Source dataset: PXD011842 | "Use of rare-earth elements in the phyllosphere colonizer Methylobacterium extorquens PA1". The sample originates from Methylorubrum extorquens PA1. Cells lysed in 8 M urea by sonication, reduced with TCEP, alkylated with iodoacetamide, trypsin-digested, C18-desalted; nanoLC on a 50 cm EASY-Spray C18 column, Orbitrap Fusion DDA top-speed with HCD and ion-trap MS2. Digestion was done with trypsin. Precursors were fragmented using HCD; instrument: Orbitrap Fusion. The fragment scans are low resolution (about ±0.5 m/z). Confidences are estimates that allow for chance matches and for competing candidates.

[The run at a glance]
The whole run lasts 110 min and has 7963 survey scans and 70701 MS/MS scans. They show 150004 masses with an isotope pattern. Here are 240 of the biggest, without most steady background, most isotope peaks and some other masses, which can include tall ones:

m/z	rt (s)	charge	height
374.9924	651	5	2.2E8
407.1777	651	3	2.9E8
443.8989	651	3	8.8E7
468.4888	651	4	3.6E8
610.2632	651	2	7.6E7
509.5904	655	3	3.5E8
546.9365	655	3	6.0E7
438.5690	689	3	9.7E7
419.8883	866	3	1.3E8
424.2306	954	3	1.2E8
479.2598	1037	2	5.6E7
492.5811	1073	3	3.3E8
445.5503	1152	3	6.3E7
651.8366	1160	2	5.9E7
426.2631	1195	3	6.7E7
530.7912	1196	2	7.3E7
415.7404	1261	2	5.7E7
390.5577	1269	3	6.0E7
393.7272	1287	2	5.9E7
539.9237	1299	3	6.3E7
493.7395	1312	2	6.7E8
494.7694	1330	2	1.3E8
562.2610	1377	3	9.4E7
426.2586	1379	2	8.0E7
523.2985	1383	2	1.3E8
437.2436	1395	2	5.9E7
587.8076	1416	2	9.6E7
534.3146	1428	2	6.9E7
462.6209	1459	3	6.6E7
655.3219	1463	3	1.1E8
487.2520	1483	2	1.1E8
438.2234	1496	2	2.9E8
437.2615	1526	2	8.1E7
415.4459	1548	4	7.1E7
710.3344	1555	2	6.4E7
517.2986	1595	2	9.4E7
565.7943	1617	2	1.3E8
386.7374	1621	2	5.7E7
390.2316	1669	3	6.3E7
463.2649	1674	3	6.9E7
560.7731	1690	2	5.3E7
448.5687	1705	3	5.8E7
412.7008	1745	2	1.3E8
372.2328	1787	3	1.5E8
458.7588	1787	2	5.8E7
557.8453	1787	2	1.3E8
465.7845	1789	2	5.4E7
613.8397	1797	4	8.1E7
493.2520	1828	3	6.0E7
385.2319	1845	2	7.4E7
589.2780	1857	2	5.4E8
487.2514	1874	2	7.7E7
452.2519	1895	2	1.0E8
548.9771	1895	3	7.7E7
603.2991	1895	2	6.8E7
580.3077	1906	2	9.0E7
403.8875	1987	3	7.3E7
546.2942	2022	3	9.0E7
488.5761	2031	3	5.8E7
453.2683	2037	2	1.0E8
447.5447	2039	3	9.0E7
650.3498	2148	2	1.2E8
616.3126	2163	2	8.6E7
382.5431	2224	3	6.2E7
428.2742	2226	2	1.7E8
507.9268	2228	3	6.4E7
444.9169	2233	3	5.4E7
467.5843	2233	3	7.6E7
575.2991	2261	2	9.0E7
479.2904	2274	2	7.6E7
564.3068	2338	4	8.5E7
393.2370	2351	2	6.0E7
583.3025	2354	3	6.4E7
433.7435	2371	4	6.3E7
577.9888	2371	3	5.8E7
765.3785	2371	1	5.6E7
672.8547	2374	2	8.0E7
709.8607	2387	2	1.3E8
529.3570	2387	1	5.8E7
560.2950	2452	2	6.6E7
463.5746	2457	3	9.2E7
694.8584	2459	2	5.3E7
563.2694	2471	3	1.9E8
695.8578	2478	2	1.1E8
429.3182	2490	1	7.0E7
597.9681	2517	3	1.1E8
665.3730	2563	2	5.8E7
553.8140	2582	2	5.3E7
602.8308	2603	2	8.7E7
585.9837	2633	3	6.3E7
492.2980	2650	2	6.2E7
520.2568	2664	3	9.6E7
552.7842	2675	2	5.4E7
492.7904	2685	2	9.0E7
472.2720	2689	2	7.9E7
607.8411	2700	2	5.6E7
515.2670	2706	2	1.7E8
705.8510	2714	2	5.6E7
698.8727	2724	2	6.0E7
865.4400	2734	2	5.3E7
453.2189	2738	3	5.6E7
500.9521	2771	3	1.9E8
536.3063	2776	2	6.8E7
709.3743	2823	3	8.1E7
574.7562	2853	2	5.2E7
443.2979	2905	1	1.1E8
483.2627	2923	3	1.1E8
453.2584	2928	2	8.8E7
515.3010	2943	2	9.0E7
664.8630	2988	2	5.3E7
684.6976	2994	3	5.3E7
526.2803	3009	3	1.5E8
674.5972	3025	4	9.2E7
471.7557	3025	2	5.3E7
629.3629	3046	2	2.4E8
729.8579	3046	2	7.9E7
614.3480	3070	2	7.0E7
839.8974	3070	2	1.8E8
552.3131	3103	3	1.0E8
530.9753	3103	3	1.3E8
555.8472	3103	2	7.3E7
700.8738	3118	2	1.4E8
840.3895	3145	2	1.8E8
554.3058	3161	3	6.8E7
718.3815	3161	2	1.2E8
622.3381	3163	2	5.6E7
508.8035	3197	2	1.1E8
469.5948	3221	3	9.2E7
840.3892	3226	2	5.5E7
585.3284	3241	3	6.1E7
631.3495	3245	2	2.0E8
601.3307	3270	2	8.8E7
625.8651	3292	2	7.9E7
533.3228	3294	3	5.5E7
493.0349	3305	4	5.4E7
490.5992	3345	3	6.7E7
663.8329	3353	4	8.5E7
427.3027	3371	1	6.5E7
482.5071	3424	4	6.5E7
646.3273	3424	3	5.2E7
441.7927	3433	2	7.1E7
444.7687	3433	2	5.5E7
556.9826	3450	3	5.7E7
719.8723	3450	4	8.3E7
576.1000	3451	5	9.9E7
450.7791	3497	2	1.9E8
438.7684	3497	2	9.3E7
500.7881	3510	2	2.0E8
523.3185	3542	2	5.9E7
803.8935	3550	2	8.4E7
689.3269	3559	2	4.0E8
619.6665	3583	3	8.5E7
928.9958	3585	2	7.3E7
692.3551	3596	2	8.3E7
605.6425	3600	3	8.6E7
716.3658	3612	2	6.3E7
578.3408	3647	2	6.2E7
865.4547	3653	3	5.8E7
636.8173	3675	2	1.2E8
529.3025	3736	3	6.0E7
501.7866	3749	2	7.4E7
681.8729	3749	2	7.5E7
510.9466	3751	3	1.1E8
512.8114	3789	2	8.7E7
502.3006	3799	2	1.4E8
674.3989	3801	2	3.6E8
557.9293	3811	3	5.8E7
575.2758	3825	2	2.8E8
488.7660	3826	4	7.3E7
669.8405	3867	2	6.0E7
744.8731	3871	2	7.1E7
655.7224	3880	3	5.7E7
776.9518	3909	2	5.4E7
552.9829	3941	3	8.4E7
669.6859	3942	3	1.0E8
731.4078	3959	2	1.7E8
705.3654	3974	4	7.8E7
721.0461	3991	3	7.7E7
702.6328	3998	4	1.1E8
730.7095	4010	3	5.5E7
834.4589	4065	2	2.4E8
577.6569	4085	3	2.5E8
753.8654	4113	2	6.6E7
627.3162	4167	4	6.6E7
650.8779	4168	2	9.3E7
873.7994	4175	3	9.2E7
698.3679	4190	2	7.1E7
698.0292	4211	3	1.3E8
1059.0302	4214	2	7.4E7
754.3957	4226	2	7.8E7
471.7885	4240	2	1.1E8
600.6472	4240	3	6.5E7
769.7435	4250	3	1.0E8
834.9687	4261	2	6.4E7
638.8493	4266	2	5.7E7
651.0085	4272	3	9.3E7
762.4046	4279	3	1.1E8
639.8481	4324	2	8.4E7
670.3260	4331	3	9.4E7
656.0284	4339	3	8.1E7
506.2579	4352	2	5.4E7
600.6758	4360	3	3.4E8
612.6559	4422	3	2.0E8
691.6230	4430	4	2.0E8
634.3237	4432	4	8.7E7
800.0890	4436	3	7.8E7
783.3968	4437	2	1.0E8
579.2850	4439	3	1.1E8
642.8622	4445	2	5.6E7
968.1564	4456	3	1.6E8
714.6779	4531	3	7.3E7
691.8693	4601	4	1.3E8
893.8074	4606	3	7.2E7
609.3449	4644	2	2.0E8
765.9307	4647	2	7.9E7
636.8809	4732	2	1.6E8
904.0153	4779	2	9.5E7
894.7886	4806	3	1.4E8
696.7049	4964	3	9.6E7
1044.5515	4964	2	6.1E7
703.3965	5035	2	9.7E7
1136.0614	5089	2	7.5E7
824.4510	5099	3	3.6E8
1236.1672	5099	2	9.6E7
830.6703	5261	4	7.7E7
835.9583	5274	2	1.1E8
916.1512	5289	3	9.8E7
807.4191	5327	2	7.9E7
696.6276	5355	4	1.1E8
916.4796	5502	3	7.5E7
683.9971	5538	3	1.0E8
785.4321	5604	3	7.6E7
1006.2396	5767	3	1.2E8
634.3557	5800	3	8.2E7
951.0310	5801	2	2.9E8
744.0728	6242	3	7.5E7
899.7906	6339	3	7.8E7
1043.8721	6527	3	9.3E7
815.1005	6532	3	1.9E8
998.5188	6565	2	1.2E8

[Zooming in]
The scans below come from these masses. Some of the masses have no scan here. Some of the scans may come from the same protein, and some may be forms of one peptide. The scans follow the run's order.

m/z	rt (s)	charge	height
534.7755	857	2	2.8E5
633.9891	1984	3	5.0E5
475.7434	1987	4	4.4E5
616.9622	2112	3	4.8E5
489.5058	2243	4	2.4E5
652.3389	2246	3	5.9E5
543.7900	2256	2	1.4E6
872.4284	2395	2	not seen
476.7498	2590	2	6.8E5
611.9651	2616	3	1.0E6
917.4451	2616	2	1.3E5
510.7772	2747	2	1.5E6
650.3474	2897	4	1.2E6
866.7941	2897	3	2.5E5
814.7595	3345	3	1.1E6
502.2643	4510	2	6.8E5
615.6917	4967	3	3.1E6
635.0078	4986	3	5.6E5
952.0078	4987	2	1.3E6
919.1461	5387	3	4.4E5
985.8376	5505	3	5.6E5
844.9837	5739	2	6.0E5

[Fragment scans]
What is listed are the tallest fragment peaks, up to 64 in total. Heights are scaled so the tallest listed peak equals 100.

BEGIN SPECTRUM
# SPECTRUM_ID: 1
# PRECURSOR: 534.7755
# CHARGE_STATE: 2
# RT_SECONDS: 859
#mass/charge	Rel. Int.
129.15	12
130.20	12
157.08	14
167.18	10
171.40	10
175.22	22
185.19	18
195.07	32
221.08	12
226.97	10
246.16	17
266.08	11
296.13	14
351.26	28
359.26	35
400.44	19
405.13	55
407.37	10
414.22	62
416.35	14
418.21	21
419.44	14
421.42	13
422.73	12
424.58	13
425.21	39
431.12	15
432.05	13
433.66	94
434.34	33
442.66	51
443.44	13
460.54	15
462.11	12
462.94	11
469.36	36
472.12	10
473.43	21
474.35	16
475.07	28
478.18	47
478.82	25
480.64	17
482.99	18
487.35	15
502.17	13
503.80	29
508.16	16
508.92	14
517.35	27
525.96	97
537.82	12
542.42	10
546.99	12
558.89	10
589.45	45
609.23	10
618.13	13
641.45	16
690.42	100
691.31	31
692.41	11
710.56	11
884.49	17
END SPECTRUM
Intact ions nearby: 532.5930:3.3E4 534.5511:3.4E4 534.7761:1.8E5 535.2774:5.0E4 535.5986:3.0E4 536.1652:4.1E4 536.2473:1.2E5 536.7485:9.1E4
Likeliest peptide: LAGHTDDLAR [99%]
Annotation:
b2-18	167.18
y1	175.22
b2	185.19
y2	246.16
a4	351.26
y3	359.26
y7^2	414.22
y8^2	442.66
y4	474.35
y9^2	478.18
parent-18^2	525.96
y5	589.45
y6	690.42
y6 13C	691.31
y8	884.49

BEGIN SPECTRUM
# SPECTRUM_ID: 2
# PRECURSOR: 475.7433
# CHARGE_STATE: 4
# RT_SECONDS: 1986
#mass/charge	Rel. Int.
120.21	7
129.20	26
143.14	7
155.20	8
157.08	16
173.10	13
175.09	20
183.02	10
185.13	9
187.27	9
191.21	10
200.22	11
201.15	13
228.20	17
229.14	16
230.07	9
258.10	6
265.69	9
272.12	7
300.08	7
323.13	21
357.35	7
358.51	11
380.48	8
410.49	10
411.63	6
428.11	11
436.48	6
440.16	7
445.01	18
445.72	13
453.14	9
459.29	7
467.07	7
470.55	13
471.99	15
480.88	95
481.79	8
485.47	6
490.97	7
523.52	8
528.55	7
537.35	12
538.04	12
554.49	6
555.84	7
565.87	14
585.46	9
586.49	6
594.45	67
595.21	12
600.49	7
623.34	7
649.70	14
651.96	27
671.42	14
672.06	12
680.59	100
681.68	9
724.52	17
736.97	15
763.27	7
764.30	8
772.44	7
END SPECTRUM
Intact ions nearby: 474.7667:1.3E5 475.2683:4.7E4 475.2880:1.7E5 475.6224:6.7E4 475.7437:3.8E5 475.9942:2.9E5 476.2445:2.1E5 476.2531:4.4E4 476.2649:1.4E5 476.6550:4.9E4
Likeliest peptide: GAVEALGDGGLAEDDRAKR [99%]
Annotation:
b2	129.20
y1-18	157.08
y1	175.09
a3	200.22
b3	228.20
b5	428.11
y8^2	480.88
y9^2	537.35
y10^2	565.87
y11^2	594.45
y12^2	651.96
y13^2	680.59
y14^2	736.97
y15^2	772.44

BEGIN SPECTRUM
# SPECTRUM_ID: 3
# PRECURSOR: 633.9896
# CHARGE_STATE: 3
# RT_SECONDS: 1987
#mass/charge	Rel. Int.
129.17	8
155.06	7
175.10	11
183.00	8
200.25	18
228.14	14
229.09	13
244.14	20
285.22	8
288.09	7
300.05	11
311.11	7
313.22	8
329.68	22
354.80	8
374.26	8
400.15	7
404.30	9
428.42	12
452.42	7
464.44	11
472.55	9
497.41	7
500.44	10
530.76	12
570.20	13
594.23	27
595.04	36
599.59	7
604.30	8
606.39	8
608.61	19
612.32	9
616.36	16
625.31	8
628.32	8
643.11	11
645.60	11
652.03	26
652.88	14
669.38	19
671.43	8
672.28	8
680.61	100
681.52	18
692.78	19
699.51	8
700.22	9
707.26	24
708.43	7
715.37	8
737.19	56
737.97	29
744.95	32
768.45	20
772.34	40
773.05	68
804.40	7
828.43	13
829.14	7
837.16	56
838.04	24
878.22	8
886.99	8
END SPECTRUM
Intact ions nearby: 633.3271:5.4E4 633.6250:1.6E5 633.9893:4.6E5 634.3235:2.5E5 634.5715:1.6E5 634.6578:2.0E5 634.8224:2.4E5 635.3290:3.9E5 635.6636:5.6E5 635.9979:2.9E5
Same neutral mass as scan 2, in a different charge state and at about the same time. Recurring here: that scan's b2, b3, y1, y11^2, y12^2, y13^2, y14^2 and y15^2.
Likeliest peptide: GAVEALGDGGLAEDDRAKR [99%]
Annotation:
b2	129.17
y1	175.10
b3	228.14
y2-18	285.22
y3	374.26
a5	400.15
b12-18^2	497.41
y11^2	594.23
y12^2	652.03
y13^2	680.61
y14^2	737.19
y15^2	772.34
y16^2	837.16

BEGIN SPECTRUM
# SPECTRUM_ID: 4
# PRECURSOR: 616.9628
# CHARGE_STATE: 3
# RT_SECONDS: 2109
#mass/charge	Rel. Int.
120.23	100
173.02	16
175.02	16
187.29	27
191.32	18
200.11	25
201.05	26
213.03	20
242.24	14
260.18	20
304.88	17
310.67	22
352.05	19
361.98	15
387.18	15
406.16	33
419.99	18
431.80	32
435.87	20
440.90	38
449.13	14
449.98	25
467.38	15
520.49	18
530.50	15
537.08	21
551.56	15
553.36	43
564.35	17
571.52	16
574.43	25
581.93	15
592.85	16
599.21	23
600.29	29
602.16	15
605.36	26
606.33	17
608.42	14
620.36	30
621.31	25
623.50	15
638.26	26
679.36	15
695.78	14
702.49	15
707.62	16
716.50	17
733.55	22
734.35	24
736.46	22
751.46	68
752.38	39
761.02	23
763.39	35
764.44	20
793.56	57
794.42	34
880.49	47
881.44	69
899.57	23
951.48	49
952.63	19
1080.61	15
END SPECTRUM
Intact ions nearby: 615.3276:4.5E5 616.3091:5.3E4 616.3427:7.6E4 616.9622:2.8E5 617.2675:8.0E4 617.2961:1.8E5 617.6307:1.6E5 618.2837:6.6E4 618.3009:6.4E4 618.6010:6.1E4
Likeliest peptide: QGHDVTLFASGDSQTSAK [99%]
Annotation:
imm F	120.23
y2-18	200.11
y4	406.16
y9^2	440.90
b8^2	449.98
b5	537.08
b6-18	620.36
b6	638.26
b7-17	734.35
y7	736.46
b7	751.46
b7 13C	752.38
y8	793.56
y8 13C	794.42
y9	880.49
b8-17	881.44
y10	951.48
y10 13C	952.63

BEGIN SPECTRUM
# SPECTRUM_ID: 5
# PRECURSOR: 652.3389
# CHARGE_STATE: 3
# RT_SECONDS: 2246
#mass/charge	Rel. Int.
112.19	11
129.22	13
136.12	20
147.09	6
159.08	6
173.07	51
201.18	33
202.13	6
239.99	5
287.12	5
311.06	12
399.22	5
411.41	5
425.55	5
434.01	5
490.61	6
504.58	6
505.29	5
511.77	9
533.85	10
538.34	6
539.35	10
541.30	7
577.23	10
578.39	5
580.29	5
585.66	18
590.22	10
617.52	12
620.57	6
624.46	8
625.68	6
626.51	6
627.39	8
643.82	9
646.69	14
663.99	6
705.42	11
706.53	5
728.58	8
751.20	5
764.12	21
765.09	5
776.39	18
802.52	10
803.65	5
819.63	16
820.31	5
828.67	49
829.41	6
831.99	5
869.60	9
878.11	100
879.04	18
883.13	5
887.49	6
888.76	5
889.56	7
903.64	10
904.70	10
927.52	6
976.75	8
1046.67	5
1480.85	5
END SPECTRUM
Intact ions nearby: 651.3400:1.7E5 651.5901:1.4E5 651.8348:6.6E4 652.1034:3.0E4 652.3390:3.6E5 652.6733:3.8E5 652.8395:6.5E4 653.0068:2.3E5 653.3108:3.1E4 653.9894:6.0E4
Likeliest peptide: TVVEAERGHSLAMAVEGAK [99%]
Annotation:
y1-18	129.22
y1	147.09
a2	173.07
b2	201.18
b4-18	411.41
b9^2	490.61
b10^2	533.85
y12-18^2 or y12-17^2	577.23
y12^2 or y17^3	585.66
b11^2	590.22
parent-18^3	646.69
y13^2	663.99
y7	705.42
y7 13C	706.53
y14^2	728.58
y15^2	764.12
y8	776.39
y16-18^2	819.63
y16^2	828.67
b16-18^2	831.99
b17^2	869.60
y17^2	878.11
y9	889.56
y18^2	927.52
y10	976.75

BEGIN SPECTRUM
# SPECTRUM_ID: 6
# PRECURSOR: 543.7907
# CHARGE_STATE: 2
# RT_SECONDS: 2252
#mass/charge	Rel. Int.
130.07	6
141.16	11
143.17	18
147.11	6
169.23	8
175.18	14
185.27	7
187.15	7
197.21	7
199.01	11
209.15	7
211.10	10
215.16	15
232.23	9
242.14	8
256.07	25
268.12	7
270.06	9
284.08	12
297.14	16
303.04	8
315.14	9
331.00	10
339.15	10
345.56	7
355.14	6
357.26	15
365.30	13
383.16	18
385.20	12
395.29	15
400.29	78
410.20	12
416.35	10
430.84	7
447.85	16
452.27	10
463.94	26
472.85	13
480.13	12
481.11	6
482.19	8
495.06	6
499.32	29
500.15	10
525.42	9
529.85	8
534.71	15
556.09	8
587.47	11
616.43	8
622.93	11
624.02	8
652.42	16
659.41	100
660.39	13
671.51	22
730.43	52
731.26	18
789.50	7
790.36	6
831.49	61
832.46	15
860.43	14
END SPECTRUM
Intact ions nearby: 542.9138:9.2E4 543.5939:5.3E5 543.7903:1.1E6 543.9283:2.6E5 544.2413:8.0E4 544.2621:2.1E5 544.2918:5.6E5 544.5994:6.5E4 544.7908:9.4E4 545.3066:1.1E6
Likeliest peptide: AALTAC(cam)VPGAR [99%]
Annotation:
b2	143.17
y1	175.18
b3	256.07
b4	357.26
y4	400.29
b5-18	410.20
y8^2	416.35
y9^2	472.85
y5	499.32
y5 13C	500.15
parent-18^2	534.71
y6	659.41
y6 13C	660.39
y7	730.43
y7 13C	731.26
y8	831.49
y8 13C	832.46

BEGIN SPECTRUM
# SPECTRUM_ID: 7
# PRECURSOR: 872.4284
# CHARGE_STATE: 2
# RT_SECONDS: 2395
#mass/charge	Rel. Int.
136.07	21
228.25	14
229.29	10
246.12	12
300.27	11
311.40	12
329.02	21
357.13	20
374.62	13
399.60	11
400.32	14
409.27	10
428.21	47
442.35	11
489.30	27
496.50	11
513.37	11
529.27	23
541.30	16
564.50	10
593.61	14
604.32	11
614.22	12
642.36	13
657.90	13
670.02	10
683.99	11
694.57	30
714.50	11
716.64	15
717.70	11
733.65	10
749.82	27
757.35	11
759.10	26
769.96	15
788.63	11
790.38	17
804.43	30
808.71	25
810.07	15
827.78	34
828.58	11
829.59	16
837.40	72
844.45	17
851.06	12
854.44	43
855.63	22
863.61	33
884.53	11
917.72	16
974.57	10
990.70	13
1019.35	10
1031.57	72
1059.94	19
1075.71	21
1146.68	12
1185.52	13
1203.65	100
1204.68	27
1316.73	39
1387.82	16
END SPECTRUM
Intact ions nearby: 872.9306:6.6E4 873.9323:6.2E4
Against scan 2, the neutral mass is about 156.10 Da lighter. Recurring here: that scan's b3 and b5. Shifted by that mass, divided by the ion's charge: scan 2's y15^2 to 694.57 (y14^2 here).
Likeliest peptide: GAVEALGDGGLAEDDRAK [99%]
Annotation:
b3	228.25
b4	357.13
a5	400.32
b5	428.21
y4	489.30
a6	513.37
b6	541.30
y5	604.32
y14^2	694.57
y15^2	759.10
y7	804.43
y16^2	808.71
parent-18^2	863.61
y9	974.57
y10	1031.57
y11	1146.68
y12	1203.65
y12 13C	1204.68
y13	1316.73
y14	1387.82

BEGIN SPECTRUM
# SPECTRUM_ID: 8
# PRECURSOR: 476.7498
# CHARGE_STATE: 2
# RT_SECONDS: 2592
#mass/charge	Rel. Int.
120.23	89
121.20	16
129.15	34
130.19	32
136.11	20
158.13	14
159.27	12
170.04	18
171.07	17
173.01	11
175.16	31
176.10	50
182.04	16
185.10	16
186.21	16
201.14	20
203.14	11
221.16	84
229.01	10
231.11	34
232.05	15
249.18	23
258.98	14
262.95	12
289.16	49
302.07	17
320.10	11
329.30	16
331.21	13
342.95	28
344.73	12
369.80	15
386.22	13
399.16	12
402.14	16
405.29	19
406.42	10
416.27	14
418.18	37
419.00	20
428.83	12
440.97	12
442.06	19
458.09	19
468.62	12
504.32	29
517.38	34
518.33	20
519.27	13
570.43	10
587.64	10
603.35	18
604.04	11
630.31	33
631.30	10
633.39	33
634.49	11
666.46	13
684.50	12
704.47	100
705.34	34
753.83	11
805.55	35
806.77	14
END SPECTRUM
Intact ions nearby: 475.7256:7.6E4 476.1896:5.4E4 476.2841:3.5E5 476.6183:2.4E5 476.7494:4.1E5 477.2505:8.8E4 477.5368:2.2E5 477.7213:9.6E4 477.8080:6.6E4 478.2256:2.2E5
Likeliest peptide: FTAEVMVR [99%]
Annotation:
y1-17	158.13
y1	175.16
a2	221.16
b2-18	231.11
b2	249.18
b3	320.10
y3	405.29
y4	504.32
y5	633.39
y5 13C	634.49
y6	704.47
y6 13C	705.34
y7	805.55

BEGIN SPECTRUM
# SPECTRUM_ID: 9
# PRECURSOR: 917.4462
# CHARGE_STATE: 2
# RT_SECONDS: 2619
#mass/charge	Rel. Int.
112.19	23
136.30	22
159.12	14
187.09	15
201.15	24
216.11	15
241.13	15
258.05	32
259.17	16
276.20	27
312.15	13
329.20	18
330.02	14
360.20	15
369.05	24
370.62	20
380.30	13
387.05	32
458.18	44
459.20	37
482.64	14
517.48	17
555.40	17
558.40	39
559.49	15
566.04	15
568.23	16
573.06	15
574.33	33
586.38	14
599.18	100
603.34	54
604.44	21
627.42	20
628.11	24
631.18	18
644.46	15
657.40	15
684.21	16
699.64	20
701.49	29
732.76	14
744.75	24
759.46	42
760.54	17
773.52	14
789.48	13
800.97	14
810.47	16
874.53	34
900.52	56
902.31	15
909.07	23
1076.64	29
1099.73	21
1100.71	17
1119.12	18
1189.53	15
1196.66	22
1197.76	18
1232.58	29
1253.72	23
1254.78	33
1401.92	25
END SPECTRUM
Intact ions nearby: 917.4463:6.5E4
Likeliest peptide: GASMSFGPPKDGVPTETR [99%]
Annotation:
b3	216.11
y2	276.20
b4-18	329.20
y5-17	586.38
y11^2	599.18
y5	603.34
y5 13C	604.44
y12^2	627.42
y7	759.46
y7 13C	760.54
y8	874.53
y10	1099.73
y10 13C	1100.71
y11	1196.66
y11 13C	1197.76
y12	1253.72

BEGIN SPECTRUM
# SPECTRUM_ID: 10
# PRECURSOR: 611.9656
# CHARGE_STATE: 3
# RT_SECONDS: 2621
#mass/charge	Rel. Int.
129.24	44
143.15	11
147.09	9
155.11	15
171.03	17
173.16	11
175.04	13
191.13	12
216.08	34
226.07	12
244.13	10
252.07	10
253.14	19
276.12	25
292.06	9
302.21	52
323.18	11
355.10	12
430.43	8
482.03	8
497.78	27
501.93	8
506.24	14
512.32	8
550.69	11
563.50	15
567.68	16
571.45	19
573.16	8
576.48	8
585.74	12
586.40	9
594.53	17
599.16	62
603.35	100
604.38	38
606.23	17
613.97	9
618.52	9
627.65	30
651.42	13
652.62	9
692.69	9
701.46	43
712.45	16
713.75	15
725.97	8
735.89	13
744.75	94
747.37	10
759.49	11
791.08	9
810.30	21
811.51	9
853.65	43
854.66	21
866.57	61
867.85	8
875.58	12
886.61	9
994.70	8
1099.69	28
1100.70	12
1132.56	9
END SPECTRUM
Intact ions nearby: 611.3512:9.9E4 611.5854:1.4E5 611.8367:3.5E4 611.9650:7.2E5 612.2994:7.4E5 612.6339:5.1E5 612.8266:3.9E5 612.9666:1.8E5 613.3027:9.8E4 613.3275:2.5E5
The same neutral mass as scan 9, at another charge and at about the same time. Recurring here: that scan's b3, y2, y5, y7, y10, y11^2 and y12^2.
Likeliest peptide: GASMSFGPPKDGVPTETR [99%]
Annotation:
b2	129.24
y1	175.04
b3	216.08
y2	276.12
y5^2	302.21
y9^2	501.93
y4	506.24
y10^2	550.69
y5-17	586.40
y11^2	599.16
y5	603.35
y5 13C	604.38
parent-18^3	606.23
y12-18^2	618.52
y12^2	627.65
y14^2	744.75
y7	759.49
y15^2	810.30
y16^2	853.65
y10	1099.69
y10 13C	1100.70
b12	1132.56

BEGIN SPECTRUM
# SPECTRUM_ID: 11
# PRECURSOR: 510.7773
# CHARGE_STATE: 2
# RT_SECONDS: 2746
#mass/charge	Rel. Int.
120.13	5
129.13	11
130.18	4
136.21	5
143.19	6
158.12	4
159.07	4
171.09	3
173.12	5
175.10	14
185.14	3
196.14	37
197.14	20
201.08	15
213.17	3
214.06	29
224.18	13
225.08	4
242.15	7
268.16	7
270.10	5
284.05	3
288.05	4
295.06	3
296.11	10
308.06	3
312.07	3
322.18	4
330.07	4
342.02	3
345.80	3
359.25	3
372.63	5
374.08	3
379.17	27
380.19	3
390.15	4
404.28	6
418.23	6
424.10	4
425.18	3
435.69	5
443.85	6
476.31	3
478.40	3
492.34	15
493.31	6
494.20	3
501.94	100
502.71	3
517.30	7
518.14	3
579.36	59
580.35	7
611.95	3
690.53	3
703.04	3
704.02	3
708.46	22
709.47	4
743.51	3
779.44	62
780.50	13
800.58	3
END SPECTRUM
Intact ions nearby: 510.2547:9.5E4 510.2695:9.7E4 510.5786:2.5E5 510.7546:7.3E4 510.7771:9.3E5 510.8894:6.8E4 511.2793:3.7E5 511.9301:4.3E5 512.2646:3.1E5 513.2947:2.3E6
Likeliest peptide: QIAESIGFR [99%]
Annotation:
imm F	120.13
y1-17	158.12
y1	175.10
a2	214.06
b2-18	224.18
b2	242.15
b3-17	296.11
y2	322.18
y3	379.17
y3 13C	380.19
y4	492.34
y4 13C	493.31
parent-18^2	501.94
y5	579.36
y5 13C	580.35
y6	708.46
y6 13C	709.47
y7	779.44
y7 13C	780.50

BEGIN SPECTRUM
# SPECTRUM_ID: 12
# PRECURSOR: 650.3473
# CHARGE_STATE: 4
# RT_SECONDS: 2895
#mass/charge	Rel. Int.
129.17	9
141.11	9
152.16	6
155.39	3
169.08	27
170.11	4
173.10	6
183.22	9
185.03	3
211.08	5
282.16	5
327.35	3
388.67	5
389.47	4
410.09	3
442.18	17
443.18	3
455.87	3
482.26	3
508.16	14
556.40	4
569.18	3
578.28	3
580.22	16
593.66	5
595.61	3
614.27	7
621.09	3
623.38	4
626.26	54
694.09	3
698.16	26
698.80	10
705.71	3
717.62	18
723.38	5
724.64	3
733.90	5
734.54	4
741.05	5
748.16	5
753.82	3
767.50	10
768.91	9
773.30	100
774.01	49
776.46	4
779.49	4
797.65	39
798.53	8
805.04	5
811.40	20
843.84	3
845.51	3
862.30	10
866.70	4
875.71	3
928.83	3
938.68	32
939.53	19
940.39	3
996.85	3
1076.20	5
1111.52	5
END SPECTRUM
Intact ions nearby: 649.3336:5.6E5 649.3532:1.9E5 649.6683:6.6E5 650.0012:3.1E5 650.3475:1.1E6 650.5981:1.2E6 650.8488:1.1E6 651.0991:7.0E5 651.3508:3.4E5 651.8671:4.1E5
Likeliest peptide: APLPAGTDPGKGAAPAPDLQEAELRR [90%]
Annotation:
a2	141.11
b2	169.08
b3	282.16
y8^2	508.16
a7	580.22
y18^3	626.26
y12^2 or y20^3	698.16
b8	723.38
y14^2	768.91
y6	773.30
y15^2	797.65
y18^2	938.68
y9-18	1111.52

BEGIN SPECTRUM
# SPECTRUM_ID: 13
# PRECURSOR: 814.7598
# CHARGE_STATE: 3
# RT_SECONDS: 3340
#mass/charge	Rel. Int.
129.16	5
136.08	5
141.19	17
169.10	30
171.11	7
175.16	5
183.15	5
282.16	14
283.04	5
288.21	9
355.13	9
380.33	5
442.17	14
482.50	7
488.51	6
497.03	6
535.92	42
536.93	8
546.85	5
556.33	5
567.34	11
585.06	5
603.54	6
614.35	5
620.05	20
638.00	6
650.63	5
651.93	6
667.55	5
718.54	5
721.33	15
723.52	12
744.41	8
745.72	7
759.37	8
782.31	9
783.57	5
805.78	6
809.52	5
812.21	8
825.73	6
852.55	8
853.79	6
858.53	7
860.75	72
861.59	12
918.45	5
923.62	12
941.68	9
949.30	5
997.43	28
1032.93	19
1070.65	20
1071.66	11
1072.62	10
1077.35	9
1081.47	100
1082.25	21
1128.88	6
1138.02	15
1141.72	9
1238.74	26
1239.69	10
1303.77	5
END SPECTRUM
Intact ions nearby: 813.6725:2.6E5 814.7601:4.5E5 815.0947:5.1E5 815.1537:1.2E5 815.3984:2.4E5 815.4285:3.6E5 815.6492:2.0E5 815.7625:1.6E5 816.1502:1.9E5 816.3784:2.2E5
Compared with scan 12, this peptide measures about 156.10 Da lighter. Shared peaks include scan 12's b2, b3 and b8. Shifted by that mass, divided by the ion's charge: scan 12's y18^2 to 860.75 (y17^2 here).
Likeliest peptide: APLPAGTDPGKGAAPAPDLQEAELR [99%]
Annotation:
a2	141.19
b2	169.10
y1	175.16
b3	282.16
y2	288.21
y4	488.51
y9^2 or y16-18^3	535.92
b13^2	567.34
y11^2	620.05
y22^3	721.33
b8	723.52
y15^2	783.57
y16^2	812.21
y7	858.53
y17^2	860.75
y20^2	997.43
y21^2	1032.93
y9	1070.65
y9 13C	1071.66
y22^2	1081.47
y23^2	1138.02
y10	1141.72
y11	1238.74
y11 13C	1239.69

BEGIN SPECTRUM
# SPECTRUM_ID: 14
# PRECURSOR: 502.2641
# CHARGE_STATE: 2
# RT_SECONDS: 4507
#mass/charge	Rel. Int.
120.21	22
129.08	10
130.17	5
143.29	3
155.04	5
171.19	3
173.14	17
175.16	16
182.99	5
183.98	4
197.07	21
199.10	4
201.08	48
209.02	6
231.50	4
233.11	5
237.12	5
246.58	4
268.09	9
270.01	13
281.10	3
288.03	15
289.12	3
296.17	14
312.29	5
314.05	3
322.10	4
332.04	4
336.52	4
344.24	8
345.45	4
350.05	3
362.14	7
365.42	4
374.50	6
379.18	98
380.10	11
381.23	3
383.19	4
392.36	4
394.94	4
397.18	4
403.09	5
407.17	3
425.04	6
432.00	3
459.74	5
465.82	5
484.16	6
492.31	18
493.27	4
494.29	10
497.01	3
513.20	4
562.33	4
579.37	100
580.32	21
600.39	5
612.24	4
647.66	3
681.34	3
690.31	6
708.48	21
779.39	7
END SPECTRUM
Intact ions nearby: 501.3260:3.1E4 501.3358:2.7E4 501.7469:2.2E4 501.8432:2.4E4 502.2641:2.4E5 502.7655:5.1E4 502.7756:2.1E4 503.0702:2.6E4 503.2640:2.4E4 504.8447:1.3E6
Against scan 11, the neutral mass is about 17.03 Da lighter. Shared peaks include that scan's y1, y2, y3, y4, y5, y6 and y7.
Likeliest peptide: (pyro)-QIAESIGFR [99%]
Annotation:
imm F	120.21
y1	175.16
a2	197.07
a3	268.09
b3	296.17
y2	322.10
y3	379.18
y3 13C	380.10
a4	397.18
b4-18	407.17
y4	492.31
b5-18	494.29
y5-17	562.33
y5	579.37
y5 13C	580.32
y6-18	690.31
y6	708.48
y7	779.39

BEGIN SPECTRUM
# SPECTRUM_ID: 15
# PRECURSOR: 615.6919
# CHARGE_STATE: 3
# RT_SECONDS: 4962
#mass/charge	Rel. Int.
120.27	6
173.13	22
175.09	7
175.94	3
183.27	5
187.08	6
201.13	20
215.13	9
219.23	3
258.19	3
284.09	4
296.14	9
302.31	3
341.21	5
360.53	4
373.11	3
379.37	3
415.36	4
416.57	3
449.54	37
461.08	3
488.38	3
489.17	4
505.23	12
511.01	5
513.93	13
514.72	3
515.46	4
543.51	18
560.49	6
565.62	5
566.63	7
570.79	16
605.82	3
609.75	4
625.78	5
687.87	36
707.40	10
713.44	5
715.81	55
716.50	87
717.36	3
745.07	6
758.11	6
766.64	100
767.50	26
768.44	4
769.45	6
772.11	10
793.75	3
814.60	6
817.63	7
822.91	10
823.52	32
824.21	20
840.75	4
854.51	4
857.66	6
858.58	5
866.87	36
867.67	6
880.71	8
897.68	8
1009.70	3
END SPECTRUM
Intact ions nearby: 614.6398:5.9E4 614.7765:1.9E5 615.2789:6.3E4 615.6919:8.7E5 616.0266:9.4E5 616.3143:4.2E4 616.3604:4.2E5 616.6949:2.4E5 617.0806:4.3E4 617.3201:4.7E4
Likeliest peptide: LSLTGFSLEPTIAALRR [99%]
Annotation:
a2	173.13
y1	175.09
b2	201.13
b3-18	296.14
b4	415.36
y8^2	449.54
y9^2	513.93
y4	515.46
y10^2	570.79
y12^2	687.87
y13-17^2 or y13-18^2	707.40
y13^2	715.81
y14^2	766.64
y15^2	822.91
y16^2	866.87
y8	897.68

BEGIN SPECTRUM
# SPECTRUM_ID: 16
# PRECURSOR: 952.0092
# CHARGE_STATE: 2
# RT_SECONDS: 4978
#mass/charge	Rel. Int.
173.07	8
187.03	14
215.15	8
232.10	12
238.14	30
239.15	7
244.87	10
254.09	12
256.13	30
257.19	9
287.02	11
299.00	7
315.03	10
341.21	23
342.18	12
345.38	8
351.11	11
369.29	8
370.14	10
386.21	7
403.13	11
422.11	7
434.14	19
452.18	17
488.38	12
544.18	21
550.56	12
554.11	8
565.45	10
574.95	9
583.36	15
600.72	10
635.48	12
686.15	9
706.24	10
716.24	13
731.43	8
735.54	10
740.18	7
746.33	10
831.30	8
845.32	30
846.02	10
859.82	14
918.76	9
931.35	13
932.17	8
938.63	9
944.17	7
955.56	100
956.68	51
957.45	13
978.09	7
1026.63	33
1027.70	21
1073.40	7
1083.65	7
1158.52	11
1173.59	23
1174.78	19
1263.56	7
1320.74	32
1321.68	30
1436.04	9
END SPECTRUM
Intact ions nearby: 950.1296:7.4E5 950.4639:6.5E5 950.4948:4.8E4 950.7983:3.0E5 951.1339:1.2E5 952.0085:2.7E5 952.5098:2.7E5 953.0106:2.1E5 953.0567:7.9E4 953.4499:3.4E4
Likeliest peptide: TLPSAIFFAPGQEAQIGR [90%]
Annotation:
a2	187.03
b2	215.15
y2	232.10
y3	345.38
b5-18	452.18
y5	544.18
b6-18	565.45
b6	583.36
y16^2	845.32
y9	955.56
y9 13C	956.68
y10	1026.63
y10 13C	1027.70
y11	1173.59
y11 13C	1174.78
y12	1320.74
y12 13C	1321.68

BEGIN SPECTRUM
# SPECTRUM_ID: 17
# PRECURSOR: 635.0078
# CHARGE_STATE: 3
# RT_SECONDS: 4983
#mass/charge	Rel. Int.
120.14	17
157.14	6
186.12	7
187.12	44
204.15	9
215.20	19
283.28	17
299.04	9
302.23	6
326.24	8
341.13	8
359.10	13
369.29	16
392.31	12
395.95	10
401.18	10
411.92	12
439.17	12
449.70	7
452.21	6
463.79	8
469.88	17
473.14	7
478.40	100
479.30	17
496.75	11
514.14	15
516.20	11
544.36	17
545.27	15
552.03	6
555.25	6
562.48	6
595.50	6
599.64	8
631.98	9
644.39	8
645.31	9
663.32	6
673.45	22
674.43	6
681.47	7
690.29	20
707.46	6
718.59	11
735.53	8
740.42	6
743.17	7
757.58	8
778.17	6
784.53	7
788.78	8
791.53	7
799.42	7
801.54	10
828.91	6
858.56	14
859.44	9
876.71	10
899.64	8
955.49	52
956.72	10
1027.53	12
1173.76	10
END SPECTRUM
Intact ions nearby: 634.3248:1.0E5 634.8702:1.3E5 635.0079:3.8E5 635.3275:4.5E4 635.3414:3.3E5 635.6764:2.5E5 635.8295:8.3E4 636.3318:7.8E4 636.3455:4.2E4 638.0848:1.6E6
The same neutral mass as scan 16, at another charge and at about the same time. The peaks in common include that scan's b2, y5, y9 and y11.
Likeliest peptide: TLPSAIFFAPGQEAQIGR [99%]
Annotation:
imm F	120.14
y1-18	157.14
a2	187.12
b2	215.20
y7^2	401.18
b5-18	452.21
y4	473.14
y9^2	478.40
y10^2	514.14
y5	544.36
b11^2	552.03
y6	673.45
y6 13C	674.43
y7-17	784.53
y7	801.54
y8	858.56
y8 13C	859.44
y9	955.49
b10-18	1027.53
y11	1173.76

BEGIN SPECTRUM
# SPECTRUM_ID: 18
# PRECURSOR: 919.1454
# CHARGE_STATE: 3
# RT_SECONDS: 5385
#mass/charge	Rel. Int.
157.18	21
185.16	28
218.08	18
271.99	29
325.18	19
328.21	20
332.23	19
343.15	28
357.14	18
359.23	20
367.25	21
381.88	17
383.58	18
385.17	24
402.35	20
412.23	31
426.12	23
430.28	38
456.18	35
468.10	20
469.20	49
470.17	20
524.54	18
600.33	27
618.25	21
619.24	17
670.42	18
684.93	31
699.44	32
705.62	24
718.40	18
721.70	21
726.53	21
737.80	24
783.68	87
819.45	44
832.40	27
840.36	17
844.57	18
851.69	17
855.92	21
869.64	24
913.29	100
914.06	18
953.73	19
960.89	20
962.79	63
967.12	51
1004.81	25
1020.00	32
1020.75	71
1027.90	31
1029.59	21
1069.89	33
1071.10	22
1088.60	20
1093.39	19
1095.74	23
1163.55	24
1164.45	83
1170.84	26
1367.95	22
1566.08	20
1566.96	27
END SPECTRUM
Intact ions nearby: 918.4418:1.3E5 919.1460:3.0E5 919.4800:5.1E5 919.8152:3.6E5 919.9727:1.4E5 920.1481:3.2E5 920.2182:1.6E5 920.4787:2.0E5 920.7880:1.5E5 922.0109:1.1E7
Likeliest peptide: SGDGLGMVDVSTAPTPAAVLDKLEVNAK [99%]
Annotation:
y2	218.08
y3	332.23
b5-18	412.23
b5	430.28
b6-18	469.20
b6-18 13C	470.17
b7-18 or y11^2	600.33
b7	618.25
b8-18	699.44
y15^2	783.68
y16^2	819.45
b9	832.40
y17^2	869.64
y19-18^2	953.73
y19^2	962.79
y20^2	1020.00
y9	1029.59
y21^2	1069.89
y23^2 or b24^2	1163.55
y13	1367.95
y15	1566.08

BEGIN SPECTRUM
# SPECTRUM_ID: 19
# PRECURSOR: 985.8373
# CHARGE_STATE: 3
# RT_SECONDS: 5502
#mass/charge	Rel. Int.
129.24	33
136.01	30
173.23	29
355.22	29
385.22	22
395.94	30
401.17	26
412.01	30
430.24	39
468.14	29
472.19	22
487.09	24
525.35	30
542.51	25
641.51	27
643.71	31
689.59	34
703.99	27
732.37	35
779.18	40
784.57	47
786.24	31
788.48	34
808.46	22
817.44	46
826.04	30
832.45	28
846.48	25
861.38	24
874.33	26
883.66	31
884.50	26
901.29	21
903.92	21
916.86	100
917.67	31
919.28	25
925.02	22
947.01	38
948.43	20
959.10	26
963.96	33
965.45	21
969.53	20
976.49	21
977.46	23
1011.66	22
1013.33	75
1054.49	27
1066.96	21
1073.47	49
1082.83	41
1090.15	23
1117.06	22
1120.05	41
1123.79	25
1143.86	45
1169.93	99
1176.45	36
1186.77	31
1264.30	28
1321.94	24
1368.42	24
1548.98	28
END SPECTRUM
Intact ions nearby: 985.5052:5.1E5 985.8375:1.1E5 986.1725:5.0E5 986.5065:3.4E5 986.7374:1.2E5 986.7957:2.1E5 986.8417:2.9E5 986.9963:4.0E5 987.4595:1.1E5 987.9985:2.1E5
Compared with scan 18, this peptide measures about 200.08 Da heavier. Recurring here: scan 18's b5 and b9. Moved by the same mass, divided by the ion's charge: scan 18's y15^2 to 883.66 (y17^2 here), y16^2 to 919.28 (y18^2 here), y17^2 to 969.53 (y19^2 here), y20^2 to 1120.05 (y22^2 here), y21^2 to 1169.93 (y23^2 here).
Likeliest peptide: SGDGLGMVDVSTAPTPAAVLDKLEVNAKAE [90%]
Annotation:
y4-17	401.17
b5	430.24
b6	487.09
b17^2	779.18
y15^2	784.57
b9	832.45
y17^2	883.66
y18^2	919.28
y19^2	969.53
y20^2	1013.33
y22^2	1120.05
y23^2	1169.93

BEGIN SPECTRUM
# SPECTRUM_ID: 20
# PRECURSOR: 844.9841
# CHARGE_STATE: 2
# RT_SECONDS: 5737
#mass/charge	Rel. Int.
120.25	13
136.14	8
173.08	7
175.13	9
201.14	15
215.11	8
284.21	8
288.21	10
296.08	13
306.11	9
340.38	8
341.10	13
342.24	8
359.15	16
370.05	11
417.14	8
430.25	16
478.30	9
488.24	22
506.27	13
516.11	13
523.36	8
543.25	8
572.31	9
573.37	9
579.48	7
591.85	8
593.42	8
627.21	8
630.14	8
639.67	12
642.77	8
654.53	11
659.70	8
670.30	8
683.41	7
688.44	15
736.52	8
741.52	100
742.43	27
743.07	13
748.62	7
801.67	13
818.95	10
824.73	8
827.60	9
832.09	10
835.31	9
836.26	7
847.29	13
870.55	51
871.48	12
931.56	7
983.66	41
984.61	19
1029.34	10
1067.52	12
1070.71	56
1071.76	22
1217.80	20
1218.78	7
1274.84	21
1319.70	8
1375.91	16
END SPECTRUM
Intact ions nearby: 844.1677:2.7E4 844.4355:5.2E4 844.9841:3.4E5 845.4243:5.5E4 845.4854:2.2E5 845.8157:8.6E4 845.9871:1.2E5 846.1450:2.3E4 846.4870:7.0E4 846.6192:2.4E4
Compared with scan 15, the neutral mass is about 156.10 Da lighter. Shared peaks include scan 15's b2 and y1. Moved by the same mass: scan 15's y4 to 359.15 (y3 here), y8 to 741.52 (y7 here).
Likeliest peptide: LSLTGFSLEPTIAALR [99%]
Annotation:
imm F	120.25
a2	173.08
y1	175.13
b2	201.14
y2	288.21
b3-18	296.08
y3	359.15
y4	430.25
y5	543.25
b7-18 or y13^2	688.44
y7	741.52
y7 13C	742.43
y8	870.55
y8 13C	871.48
b9-17	931.56
y9	983.66
y9 13C	984.61
y10	1070.71
y10 13C	1071.76
y11	1217.80
y11 13C	1218.78
y12	1274.84
y13	1375.91

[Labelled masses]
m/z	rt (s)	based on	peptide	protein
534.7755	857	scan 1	LAGHTDDLAR	Hsp70 family protein (A0AAX3WI03)
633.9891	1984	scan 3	GAVEALGDGGLAEDDRAKR	AsmA-like C-terminal domain-containing protein (A0AAX3WAH9)
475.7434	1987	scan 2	GAVEALGDGGLAEDDRAKR	AsmA-like C-terminal domain-containing protein (A0AAX3WAH9)
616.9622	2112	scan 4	QGHDVTLFASGDSQTSAK	Putative glycosyl transferase (A0A1P8QW98)
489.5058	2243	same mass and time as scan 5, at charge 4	TVVEAERGHSLAMAVEGAK	Hsp70 family protein (A0AAX3WI03)
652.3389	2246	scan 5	TVVEAERGHSLAMAVEGAK	Hsp70 family protein (A0AAX3WI03)
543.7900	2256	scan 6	AALTAC(cam)VPGAR	Hsp70 family protein (A0AAX3WI03)
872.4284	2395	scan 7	GAVEALGDGGLAEDDRAK	AsmA-like C-terminal domain-containing protein (A0AAX3WAH9)
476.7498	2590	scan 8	FTAEVMVR	Putative glycosyl transferase (A0A1P8QW98)
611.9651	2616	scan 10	GASMSFGPPKDGVPTETR	AsmA-like C-terminal domain-containing protein (A0AAX3WAH9)
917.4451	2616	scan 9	GASMSFGPPKDGVPTETR	AsmA-like C-terminal domain-containing protein (A0AAX3WAH9)
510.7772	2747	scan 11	QIAESIGFR	a variant or close relative of Hsp70 family protein (A0AAX3WI03)
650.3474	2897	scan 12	APLPAGTDPGKGAAPAPDLQEAELRR	AsmA-like C-terminal domain-containing protein (A0AAX3WAH9)
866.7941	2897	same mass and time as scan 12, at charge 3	APLPAGTDPGKGAAPAPDLQEAELRR	AsmA-like C-terminal domain-containing protein (A0AAX3WAH9)
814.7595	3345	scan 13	APLPAGTDPGKGAAPAPDLQEAELR	AsmA-like C-terminal domain-containing protein (A0AAX3WAH9)
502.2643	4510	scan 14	(pyro)-QIAESIGFR	a variant or close relative of Hsp70 family protein (A0AAX3WI03)
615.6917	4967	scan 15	LSLTGFSLEPTIAALRR	AsmA-like C-terminal domain-containing protein (A0AAX3WAH9)
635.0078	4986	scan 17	TLPSAIFFAPGQEAQIGR	Hsp70 family protein (A0AAX3WI03)
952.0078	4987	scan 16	TLPSAIFFAPGQEAQIGR	Hsp70 family protein (A0AAX3WI03)
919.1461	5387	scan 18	SGDGLGMVDVSTAPTPAAVLDKLEVNAK	AsmA-like C-terminal domain-containing protein (A0AAX3WAH9)
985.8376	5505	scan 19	SGDGLGMVDVSTAPTPAAVLDKLEVNAKAE	AsmA-like C-terminal domain-containing protein (A0AAX3WAH9)
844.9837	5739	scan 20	LSLTGFSLEPTIAALR	AsmA-like C-terminal domain-containing protein (A0AAX3WAH9)

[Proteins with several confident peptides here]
- Scans 1, 5, 6, 11, 14, 16 and 17: 5 peptides of Hsp70 family protein (KEC54_01130, A0AAX3WI03, Methylorubrum extorquens) or of its close relatives.
- Scans 2, 3, 7, 9, 10, 12, 13, 15, 18, 19 and 20: 9 peptides of AsmA-like C-terminal domain-containing protein (KEC54_18655, A0AAX3WAH9, Methylorubrum extorquens). These scans cover residues 233-251, 322-338, 342-367, 416-433 and 603-632 of its 632 residues.
- Scans 4 and 8: 2 peptides of Putative glycosyl transferase (TK0001_4369, A0A1P8QW98, Methylorubrum extorquens). These scans cover residues 35-52 and 323-330 of its 377 residues.